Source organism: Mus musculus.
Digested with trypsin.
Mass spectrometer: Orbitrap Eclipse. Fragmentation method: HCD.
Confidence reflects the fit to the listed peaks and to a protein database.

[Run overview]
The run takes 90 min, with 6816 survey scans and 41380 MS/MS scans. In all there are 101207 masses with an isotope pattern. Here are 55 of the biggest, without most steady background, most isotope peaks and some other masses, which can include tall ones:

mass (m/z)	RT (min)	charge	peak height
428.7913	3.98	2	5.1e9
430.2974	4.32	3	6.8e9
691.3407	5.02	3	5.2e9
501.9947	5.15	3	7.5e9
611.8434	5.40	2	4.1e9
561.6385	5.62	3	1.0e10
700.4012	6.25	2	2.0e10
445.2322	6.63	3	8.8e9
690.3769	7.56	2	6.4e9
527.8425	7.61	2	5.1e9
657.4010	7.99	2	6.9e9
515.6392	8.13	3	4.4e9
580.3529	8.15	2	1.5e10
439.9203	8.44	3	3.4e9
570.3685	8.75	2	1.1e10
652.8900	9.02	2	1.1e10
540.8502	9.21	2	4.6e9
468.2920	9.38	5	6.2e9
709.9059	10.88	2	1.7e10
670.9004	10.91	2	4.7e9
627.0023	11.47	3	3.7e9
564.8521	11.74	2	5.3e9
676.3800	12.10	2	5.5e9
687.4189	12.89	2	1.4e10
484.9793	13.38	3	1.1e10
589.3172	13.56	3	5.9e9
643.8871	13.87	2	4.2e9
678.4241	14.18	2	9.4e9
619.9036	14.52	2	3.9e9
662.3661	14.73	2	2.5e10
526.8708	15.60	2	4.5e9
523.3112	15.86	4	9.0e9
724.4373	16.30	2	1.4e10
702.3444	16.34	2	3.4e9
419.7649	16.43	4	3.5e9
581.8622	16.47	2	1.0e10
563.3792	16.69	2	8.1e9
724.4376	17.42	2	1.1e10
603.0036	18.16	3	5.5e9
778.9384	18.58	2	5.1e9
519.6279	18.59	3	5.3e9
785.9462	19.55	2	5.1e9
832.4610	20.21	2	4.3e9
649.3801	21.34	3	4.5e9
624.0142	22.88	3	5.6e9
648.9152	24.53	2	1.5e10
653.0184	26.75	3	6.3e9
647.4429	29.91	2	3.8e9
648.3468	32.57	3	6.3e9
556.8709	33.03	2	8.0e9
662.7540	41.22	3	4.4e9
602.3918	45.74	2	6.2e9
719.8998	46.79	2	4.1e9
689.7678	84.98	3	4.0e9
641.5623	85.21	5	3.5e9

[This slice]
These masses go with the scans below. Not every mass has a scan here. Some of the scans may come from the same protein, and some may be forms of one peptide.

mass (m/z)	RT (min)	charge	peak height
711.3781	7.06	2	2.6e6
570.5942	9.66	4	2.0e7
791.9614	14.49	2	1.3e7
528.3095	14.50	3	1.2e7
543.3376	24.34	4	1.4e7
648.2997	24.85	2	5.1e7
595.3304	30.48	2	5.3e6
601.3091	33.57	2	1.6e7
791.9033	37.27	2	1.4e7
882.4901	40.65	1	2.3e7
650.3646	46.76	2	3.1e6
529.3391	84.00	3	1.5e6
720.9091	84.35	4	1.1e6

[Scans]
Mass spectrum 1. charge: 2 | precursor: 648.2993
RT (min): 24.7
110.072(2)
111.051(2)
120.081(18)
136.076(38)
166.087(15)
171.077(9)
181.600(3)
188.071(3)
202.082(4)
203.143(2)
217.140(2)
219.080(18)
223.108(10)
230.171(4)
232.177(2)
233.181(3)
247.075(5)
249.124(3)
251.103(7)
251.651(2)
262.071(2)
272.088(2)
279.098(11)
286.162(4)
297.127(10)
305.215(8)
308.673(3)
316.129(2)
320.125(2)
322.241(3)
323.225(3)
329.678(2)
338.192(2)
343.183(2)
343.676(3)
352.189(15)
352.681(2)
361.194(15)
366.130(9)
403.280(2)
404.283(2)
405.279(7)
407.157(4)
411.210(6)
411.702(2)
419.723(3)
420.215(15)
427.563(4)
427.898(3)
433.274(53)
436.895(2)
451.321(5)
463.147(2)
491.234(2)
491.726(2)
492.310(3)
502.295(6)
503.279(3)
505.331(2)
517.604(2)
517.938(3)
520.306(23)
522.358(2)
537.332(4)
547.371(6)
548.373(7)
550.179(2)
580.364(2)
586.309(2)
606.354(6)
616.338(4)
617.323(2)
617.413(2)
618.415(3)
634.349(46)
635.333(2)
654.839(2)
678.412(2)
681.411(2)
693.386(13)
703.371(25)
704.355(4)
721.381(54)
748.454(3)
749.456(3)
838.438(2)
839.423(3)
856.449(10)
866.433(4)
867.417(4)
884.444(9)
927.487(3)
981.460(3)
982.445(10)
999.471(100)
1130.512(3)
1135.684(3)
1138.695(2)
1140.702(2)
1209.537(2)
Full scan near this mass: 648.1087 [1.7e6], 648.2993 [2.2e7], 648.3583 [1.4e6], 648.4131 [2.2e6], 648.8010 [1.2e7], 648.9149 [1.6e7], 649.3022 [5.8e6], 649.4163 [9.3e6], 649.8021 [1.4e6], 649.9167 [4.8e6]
Peak annotations: {"999.471": "b6", "721.381": "b4", "433.274": "b1", "634.349": "b3", "136.076": "immonium Y", "703.371": "b4-H2O", "520.306": "b2", "120.081": "immonium F", "219.080": "internal DM-CO", "166.087": "y1", "693.386": "a4", "279.098": "internal YD", "223.108": "internal SY-CO", "856.449": "a5", "297.127": "y2", "982.445": "b6-NH3", "366.130": "internal SYD", "884.444": "b5", "305.215": "cleaved tag", "405.279": "a1", "251.103": "internal SY", "606.354": "a3", "502.295": "b2-H2O", "247.075": "internal DM", "202.082": "internal SN", "616.338": "b3-H2O", "866.433": "b5-H2O", "704.355": "b4-NH3", "867.417": "b5-NH3", "492.310": "a2", "981.460": "b6-H2O", "1130.512": "b7", "503.279": "b2-NH3", "617.323": "b3-NH3"}
Top hit: [+304.2071]-QSNSYDMF
Match confidence: 99%
Source protein: Aspartate--tRNA ligase, cytoplasmic (Dars1, Q922B2)

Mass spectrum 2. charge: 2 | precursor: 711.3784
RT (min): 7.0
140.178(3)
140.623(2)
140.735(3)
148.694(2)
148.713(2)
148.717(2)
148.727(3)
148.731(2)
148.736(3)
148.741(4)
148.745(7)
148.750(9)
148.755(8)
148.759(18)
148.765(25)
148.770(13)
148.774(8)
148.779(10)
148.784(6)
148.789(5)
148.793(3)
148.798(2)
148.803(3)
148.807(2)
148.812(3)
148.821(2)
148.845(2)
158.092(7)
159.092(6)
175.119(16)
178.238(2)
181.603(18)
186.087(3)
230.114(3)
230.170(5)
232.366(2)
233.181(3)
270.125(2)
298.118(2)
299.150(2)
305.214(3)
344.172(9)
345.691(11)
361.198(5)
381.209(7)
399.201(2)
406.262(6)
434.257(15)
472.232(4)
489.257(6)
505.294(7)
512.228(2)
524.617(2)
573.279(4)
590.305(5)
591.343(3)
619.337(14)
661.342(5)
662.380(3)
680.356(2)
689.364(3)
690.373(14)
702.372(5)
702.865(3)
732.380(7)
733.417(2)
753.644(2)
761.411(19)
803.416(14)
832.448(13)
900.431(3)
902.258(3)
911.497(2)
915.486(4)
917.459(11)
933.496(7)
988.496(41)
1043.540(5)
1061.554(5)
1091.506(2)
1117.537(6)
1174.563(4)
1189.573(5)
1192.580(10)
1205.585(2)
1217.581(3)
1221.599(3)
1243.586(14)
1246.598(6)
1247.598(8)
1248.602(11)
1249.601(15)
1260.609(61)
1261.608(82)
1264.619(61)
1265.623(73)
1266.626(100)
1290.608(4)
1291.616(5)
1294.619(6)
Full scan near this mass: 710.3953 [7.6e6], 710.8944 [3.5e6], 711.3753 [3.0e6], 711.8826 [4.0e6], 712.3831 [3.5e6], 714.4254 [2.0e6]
Peak annotations: {"988.496": "y9", "761.411": "b5", "175.119": "y1", "434.257": "b1", "690.373": "b4", "803.416": "y7", "619.337": "b3", "832.448": "b6", "917.459": "y8", "344.172": "y2-NH3", "933.496": "b7", "505.294": "b2", "158.092": "y1-NH3", "732.380": "y6", "489.257": "y3", "159.092": "immonium W", "406.262": "a1", "661.342": "y5", "702.372": "precursor-H2O(2+)", "1061.554": "b8", "361.198": "y2", "590.305": "y4", "1043.540": "b8-H2O", "915.486": "b7-H2O", "573.279": "y4-NH3", "472.232": "y3-NH3", "702.865": "precursor-NH3(2+)", "900.431": "y8-NH3", "662.380": "a4", "591.343": "a3", "305.214": "cleaved tag", "733.417": "a5"}
Top hit: [+304.2071]-EANAAATQWR
Match confidence: 99%
Source protein: Homer protein homolog 3 (Homer3, Q99JP6)

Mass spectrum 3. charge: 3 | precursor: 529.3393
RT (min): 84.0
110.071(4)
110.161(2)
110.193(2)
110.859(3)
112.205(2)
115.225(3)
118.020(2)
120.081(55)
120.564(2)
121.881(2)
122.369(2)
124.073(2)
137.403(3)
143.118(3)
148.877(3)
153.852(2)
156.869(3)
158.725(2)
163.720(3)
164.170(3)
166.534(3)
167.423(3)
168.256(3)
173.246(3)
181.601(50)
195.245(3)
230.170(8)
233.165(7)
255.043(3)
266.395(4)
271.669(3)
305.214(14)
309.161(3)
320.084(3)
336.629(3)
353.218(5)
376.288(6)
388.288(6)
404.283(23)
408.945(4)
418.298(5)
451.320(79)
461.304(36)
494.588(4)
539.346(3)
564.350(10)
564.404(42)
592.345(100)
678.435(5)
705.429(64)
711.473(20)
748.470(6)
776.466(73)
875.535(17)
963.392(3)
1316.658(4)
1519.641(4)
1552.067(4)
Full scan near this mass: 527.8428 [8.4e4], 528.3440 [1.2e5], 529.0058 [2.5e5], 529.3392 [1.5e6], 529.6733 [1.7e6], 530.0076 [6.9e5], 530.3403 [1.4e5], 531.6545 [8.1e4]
Peak annotations: {"592.345": "b3", "451.320": "y1", "776.466": "b5", "705.429": "b4", "120.081": "immonium F", "564.404": "y2", "461.304": "b2", "404.283": "b1", "711.473": "y3", "875.535": "b6", "305.214": "cleaved tag", "564.350": "a3", "376.288": "a1", "748.470": "a5"}
Top hit: [+304.2071]-VGMLAVFLK[+304.2071]
Match confidence: 99%
Source protein: Mitochondrial glycine transporter (Slc25a38, Q91XD8)

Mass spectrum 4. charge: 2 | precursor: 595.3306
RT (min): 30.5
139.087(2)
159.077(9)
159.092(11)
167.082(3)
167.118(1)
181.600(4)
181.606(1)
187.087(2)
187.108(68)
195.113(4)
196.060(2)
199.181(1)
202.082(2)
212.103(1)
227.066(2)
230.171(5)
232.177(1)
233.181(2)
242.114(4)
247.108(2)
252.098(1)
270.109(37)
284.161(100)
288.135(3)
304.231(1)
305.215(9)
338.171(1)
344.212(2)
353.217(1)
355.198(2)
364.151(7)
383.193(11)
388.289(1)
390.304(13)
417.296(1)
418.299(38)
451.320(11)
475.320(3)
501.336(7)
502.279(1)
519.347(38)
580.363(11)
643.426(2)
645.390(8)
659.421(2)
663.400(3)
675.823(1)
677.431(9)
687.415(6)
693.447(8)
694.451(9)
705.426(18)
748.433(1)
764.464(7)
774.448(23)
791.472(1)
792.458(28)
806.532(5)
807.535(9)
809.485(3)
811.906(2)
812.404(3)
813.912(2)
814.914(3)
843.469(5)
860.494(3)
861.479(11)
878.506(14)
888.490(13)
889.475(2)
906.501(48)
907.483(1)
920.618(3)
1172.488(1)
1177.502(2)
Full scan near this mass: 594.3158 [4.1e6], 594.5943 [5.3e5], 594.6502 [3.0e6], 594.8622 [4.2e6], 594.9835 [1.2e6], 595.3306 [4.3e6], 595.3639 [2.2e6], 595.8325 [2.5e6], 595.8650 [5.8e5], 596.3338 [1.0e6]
Peak annotations: {"284.161": "y3", "187.108": "y2", "906.501": "b5", "418.299": "b1", "519.347": "b2", "792.458": "b4", "774.448": "b4-H2O", "705.426": "b3", "878.506": "a5", "390.304": "a1", "888.490": "b5-H2O", "159.092": "immonium W", "677.431": "a3", "305.215": "cleaved tag", "501.336": "b2-H2O", "764.464": "a4", "687.415": "b3-H2O", "195.113": "internal PP", "288.135": "internal TW", "889.475": "b5-NH3", "202.082": "internal SN", "212.103": "internal NP", "167.118": "internal PP-CO"}
Top hit: [+304.2071]-ITWSNPPA
Match confidence: 99%
Source protein: Aspartate aminotransferase, cytoplasmic (Got1, P05201)

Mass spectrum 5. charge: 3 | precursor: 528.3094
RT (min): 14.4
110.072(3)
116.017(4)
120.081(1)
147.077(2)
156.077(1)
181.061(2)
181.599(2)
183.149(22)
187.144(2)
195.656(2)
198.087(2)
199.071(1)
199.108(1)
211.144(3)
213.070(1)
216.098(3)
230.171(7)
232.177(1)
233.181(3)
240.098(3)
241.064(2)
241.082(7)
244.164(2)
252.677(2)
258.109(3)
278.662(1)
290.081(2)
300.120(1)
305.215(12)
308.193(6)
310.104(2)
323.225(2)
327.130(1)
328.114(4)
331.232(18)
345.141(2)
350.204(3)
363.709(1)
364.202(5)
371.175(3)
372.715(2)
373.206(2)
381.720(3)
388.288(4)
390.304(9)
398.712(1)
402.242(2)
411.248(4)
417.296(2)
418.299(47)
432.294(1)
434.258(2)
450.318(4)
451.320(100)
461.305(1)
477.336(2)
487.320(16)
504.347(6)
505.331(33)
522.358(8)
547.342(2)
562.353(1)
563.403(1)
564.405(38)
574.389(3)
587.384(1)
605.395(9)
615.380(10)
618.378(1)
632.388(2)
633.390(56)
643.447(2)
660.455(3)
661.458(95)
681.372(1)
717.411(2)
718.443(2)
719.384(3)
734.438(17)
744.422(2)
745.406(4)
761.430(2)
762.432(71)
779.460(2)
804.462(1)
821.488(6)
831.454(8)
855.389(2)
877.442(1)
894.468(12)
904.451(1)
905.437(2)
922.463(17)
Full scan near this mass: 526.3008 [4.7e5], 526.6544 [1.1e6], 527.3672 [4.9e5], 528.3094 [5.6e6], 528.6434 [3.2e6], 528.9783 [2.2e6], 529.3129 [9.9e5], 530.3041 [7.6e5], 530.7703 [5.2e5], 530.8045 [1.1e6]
Peak annotations: {"451.320": "y1", "661.458": "y3", "762.432": "b4", "633.390": "b3", "418.299": "b1", "564.405": "y2", "505.331": "b2", "183.149": "internal PI-CO", "331.232": "y3(2+)", "922.463": "b5", "734.438": "a4", "487.320": "b2-H2O", "894.468": "a5", "305.215": "cleaved tag", "615.380": "b3-H2O", "390.304": "a1", "605.395": "a3", "821.488": "y4", "745.406": "b4-NH3", "411.248": "y4(2+)", "371.175": "internal C[+57.0215]PI", "211.144": "internal PI", "216.098": "internal SQ", "240.098": "internal QE-H2O", "258.109": "internal QE", "905.437": "b5-NH3", "290.081": "internal EC[+57.0215]", "198.087": "internal SQ-H2O", "477.336": "a2", "643.447": "y3-H2O", "744.422": "b4-H2O", "345.141": "internal SQE", "327.130": "internal SQE-H2O", "804.462": "y4-NH3", "904.451": "b5-H2O"}
Top hit: [+304.2071]-LSQEC[+57.0215]PIK[+304.2071]
Match confidence: 99%
Source protein: eIF5-mimic protein 1 (Bzw2, Q91VK1)

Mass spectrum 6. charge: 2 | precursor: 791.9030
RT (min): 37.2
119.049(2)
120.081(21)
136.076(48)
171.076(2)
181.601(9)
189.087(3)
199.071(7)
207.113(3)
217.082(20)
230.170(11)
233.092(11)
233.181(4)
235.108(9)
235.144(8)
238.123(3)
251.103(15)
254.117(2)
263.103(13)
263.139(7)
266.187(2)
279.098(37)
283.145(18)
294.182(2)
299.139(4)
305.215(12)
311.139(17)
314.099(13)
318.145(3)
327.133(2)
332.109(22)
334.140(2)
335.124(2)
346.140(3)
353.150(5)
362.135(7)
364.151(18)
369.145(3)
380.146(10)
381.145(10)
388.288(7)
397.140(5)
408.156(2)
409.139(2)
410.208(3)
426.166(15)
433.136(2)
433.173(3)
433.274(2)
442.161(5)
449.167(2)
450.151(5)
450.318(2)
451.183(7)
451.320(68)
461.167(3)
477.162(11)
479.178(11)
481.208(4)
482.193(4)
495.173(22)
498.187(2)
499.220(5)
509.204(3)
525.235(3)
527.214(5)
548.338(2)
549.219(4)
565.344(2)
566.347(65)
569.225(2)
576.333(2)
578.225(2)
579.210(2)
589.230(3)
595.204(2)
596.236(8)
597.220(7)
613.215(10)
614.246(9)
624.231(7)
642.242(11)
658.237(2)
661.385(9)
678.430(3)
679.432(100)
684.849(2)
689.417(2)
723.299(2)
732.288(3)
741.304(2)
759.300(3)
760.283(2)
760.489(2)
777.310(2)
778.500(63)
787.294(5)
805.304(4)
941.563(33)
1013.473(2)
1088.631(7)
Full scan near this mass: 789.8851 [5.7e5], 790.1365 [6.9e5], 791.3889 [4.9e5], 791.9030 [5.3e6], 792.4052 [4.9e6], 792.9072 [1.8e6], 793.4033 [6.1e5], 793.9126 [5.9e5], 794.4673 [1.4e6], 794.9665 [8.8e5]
Peak annotations: {"679.432": "y3", "451.320": "y1", "566.347": "y2", "778.500": "y4", "136.076": "immonium Y", "279.098": "b2", "941.563": "y5", "495.173": "b4", "332.109": "internal DTD", "120.081": "immonium F", "217.082": "internal DT", "283.145": "internal FY-CO", "364.151": "internal TDF", "311.139": "internal FY", "251.103": "a2", "426.166": "internal DFY", "314.099": "internal DTD-H2O", "263.103": "internal DF", "305.215": "cleaved tag", "477.162": "b4-H2O", "479.178": "internal DTDF", "642.242": "b5", "380.146": "b3", "235.108": "internal DF-CO", "614.246": "a5", "235.144": "internal YV-CO", "1088.631": "y6", "263.139": "internal YV", "362.135": "b3-H2O", "624.231": "b5-H2O", "199.071": "internal DT-H2O", "527.214": "internal TDFY", "787.294": "b6-H2O", "805.304": "b6", "189.087": "internal DT-CO", "346.140": "internal TDF-H2O", "525.235": "internal DFYV", "410.208": "internal FYV", "760.489": "y4-H2O", "777.310": "a6", "548.338": "y2-H2O"}
Top hit: YDTDFYVLDK[+304.2071]
Match confidence: 99%
Source protein: Aspartate--tRNA ligase, cytoplasmic (Dars1, Q922B2)

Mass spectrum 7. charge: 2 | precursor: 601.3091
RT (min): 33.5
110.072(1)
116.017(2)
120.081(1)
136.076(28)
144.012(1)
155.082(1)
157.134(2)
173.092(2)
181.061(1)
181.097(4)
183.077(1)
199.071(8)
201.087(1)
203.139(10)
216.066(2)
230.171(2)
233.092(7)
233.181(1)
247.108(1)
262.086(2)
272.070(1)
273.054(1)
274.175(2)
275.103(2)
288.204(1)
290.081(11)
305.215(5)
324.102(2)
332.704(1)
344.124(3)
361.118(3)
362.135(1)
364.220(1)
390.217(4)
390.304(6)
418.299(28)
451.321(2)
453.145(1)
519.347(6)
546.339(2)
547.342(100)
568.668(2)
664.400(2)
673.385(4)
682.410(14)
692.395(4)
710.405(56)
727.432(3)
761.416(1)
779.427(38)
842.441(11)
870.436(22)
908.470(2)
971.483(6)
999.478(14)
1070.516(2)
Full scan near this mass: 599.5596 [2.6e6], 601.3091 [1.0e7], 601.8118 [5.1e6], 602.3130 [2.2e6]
Peak annotations: {"547.342": "b2", "710.405": "b3", "136.076": "immonium Y", "418.299": "b1", "870.436": "b4", "682.410": "a3", "999.478": "b5", "842.441": "a4", "290.081": "internal C[+57.0215]E", "203.139": "y2", "519.347": "a2", "971.483": "a5", "390.304": "a1", "305.215": "cleaved tag", "692.395": "b3-H2O", "361.118": "internal C[+57.0215]EA", "1070.516": "b6", "262.086": "internal C[+57.0215]E-CO", "173.092": "internal EA-CO", "324.102": "internal YC[+57.0215]", "201.087": "internal EA", "453.145": "internal EYC[+57.0215]", "272.070": "internal C[+57.0215]E-H2O", "183.077": "internal EA-H2O"}
Top hit: [+304.2071]-LEYC[+57.0215]EAL
Match confidence: 98%
Source protein: Aspartate--tRNA ligase, cytoplasmic (Dars1, Q922B2)

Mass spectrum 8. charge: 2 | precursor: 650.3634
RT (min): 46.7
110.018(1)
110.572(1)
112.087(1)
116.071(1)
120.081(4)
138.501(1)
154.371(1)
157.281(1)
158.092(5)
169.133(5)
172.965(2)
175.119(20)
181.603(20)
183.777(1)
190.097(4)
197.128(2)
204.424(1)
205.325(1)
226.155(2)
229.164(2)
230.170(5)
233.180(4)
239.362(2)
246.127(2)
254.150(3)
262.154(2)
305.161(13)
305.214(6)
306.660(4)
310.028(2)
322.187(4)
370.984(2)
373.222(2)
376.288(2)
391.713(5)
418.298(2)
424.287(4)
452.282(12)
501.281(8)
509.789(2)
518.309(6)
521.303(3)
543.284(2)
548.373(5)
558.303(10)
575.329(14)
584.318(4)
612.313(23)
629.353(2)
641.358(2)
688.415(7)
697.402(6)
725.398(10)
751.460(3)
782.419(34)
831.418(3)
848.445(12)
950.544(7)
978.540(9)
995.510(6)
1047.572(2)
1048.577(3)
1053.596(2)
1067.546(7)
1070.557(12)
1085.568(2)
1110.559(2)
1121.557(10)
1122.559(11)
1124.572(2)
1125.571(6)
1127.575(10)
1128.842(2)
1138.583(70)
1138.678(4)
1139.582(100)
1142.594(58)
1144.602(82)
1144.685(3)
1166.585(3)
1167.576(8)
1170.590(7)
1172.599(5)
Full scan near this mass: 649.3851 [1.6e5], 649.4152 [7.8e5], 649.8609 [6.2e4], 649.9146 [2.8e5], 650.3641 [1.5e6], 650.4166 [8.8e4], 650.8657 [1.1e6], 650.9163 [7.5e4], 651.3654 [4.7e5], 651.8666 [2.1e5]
Peak annotations: {"782.419": "b4", "612.313": "b2", "175.119": "y1", "575.329": "y5", "305.161": "y2-NH3", "452.282": "b1", "848.445": "y7", "725.398": "b3", "558.303": "y5-NH3", "978.540": "b6", "501.281": "y4-NH3", "688.415": "y6", "950.544": "a6", "697.402": "a3", "305.214": "cleaved tag", "518.309": "y4", "158.092": "y1-NH3", "424.287": "a1", "584.318": "a2", "120.081": "immonium F", "322.187": "y2", "831.418": "y7-NH3", "254.150": "internal GPV", "641.358": "precursor-H2O(2+)", "112.087": "immonium R-NH3"}
Top hit: [+304.2071]-FC[+57.0215]IGPVFR
Match confidence: 99%
Source protein: Aspartate--tRNA ligase, cytoplasmic (Dars1, Q922B2)

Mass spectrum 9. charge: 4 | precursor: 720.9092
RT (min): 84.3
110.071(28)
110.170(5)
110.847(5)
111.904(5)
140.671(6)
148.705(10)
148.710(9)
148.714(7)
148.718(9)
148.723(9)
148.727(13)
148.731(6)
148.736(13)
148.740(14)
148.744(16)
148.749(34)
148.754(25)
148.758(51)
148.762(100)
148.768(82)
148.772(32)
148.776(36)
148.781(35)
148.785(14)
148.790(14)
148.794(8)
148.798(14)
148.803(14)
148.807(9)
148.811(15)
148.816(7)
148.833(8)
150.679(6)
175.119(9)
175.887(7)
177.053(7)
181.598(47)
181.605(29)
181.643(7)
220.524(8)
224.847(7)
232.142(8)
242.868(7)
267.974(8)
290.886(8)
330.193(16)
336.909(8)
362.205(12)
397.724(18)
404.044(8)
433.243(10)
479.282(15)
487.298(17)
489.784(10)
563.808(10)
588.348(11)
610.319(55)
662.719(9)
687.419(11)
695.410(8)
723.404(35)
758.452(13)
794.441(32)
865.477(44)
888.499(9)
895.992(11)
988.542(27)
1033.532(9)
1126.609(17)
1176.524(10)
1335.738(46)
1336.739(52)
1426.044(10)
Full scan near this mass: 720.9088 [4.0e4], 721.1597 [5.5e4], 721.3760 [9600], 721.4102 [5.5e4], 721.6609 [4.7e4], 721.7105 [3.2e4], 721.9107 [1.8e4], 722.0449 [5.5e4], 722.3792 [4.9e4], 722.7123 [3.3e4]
Peak annotations: {"610.319": "b3", "1336.739": "y13 13C", "1335.738": "y13", "865.477": "b6", "723.404": "b4", "794.441": "b5", "110.071": "immonium H", "988.542": "y10", "487.298": "y5", "479.282": "b2", "758.452": "y8", "588.348": "y6", "687.419": "y7", "175.119": "y1", "695.410": "a4", "232.142": "y2"}
Top hit: [+304.2071]-SSMIAALLFAVHPIHTEAVTGVVGR
Match confidence: 99%
Source protein: Protein O-mannosyl-transferase TMTC3 (Tmtc3, Q8BRH0)

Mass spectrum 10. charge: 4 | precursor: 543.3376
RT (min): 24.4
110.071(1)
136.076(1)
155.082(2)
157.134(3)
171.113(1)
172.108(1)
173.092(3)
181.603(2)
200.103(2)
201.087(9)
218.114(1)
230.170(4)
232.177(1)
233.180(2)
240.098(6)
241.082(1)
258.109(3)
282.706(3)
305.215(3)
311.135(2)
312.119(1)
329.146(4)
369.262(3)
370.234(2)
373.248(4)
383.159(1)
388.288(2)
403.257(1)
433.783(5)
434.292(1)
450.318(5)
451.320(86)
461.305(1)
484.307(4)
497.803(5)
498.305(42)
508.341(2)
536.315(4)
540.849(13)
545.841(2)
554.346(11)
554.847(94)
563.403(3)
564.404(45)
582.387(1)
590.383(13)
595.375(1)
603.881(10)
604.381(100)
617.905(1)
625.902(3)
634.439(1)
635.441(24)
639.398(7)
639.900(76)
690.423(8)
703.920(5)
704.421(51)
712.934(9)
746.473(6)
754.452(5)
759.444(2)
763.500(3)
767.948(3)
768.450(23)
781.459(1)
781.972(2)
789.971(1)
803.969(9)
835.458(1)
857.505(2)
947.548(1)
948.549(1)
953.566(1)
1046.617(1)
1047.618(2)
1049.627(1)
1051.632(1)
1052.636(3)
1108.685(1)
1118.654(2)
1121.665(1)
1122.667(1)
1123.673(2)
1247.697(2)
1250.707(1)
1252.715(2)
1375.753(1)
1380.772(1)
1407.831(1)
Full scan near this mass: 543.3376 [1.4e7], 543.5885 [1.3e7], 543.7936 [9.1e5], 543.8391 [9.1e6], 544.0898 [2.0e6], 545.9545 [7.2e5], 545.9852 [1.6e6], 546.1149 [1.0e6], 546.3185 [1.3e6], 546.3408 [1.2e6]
Peak annotations: {"604.381": "b5(2+)", "554.847": "b4(2+)", "451.320": "y1", "639.900": "b6(2+)", "704.421": "b7(2+)", "564.404": "y2", "498.305": "b3(2+)", "635.441": "y3", "768.450": "b8(2+)", "201.087": "internal AE", "803.969": "b9(2+)", "240.098": "internal EQ-H2O", "746.473": "y4-NH3", "433.783": "b2(2+)", "329.146": "internal AEQ", "305.215": "cleaved tag", "282.706": "y2(2+)", "173.092": "internal AE-CO", "763.500": "y4", "258.109": "internal EQ", "369.262": "b1(2+)", "759.444": "b8-H2O(2+)", "311.135": "internal AEQ-H2O", "200.103": "internal QA", "545.841": "b4-H2O(2+)", "1108.685": "b4", "1407.831": "b7", "172.108": "internal QA-CO", "595.375": "b5-H2O(2+)", "434.292": "y1-NH3", "171.113": "internal VA"}
Top hit: [+304.2071]-K[+304.2071]EELVAEQALK[+304.2071]
Match confidence: 60%
Close rivals: [+304.2071]-K[+304.2071]EELVAEQAIK[+304.2071] (40%)
The sequence fits with Ile and with Leu.
Source protein: eIF5-mimic protein 1 (Bzw2, Q91VK1) (or a close relative)

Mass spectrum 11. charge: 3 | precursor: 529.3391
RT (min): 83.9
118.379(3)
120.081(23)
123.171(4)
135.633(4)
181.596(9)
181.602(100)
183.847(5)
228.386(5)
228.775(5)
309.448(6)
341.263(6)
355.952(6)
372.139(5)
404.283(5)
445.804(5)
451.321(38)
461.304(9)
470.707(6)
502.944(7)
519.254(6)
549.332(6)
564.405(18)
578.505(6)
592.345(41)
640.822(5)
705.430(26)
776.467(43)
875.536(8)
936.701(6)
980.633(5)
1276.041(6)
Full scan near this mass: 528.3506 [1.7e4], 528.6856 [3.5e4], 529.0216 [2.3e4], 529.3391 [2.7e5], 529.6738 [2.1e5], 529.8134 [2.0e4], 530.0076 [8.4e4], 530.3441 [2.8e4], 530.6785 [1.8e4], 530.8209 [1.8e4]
Same precursor as scan 3 and at about the same time. Recurring here: that scan's b1, b2, b3, b4, b5, b6, y1 and y2.
Peak annotations: {"776.467": "b5", "592.345": "b3", "451.321": "y1", "705.430": "b4", "120.081": "immonium F", "564.405": "y2", "461.304": "b2", "875.536": "b6", "404.283": "b1"}
Top hit: [+304.2071]-VGMLAVFLK[+304.2071]
Match confidence: 99%
Source protein: Mitochondrial glycine transporter (Slc25a38, Q91XD8)

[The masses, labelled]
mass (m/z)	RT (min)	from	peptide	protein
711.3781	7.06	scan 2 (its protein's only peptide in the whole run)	[+304.2071]-EANAAATQWR	Homer3 (rests on one peptide)
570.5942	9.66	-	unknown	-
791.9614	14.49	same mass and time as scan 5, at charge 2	[+304.2071]-LSQEC[+57.0215]PIK[+304.2071]	Bzw2
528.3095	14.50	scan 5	[+304.2071]-LSQEC[+57.0215]PIK[+304.2071]	Bzw2
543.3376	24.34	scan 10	[+304.2071]-K[+304.2071]EELVAEQALK[+304.2071] (I or L uncertain)	Bzw2 (or a close relative)
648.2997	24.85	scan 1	[+304.2071]-QSNSYDMF	Dars1
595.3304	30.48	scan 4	[+304.2071]-ITWSNPPA	Got1
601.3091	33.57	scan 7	[+304.2071]-LEYC[+57.0215]EAL	Dars1
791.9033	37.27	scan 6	YDTDFYVLDK[+304.2071]	Dars1
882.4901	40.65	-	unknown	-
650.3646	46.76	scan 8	[+304.2071]-FC[+57.0215]IGPVFR	Dars1
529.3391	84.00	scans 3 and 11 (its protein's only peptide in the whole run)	[+304.2071]-VGMLAVFLK[+304.2071]	Slc25a38 (rests on one peptide)
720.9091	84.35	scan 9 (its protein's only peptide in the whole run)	[+304.2071]-SSMIAALLFAVHPIHTEAVTGVVGR	Tmtc3 (rests on one peptide)

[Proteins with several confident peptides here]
- Scans 1, 6, 7 and 8: 4 peptides of Aspartate--tRNA ligase, cytoplasmic (Dars1, Q922B2). These scans cover residues 266-273, 346-352, 384-393 and 412-419 of its 501 residues.
- Scans 5 and 10: 2 peptides of eIF5-mimic protein 1 (Bzw2, Q91VK1). These scans cover residues 266-273 and 310-320 of its 419 residues. 1 of the peptides could also come from a close relative.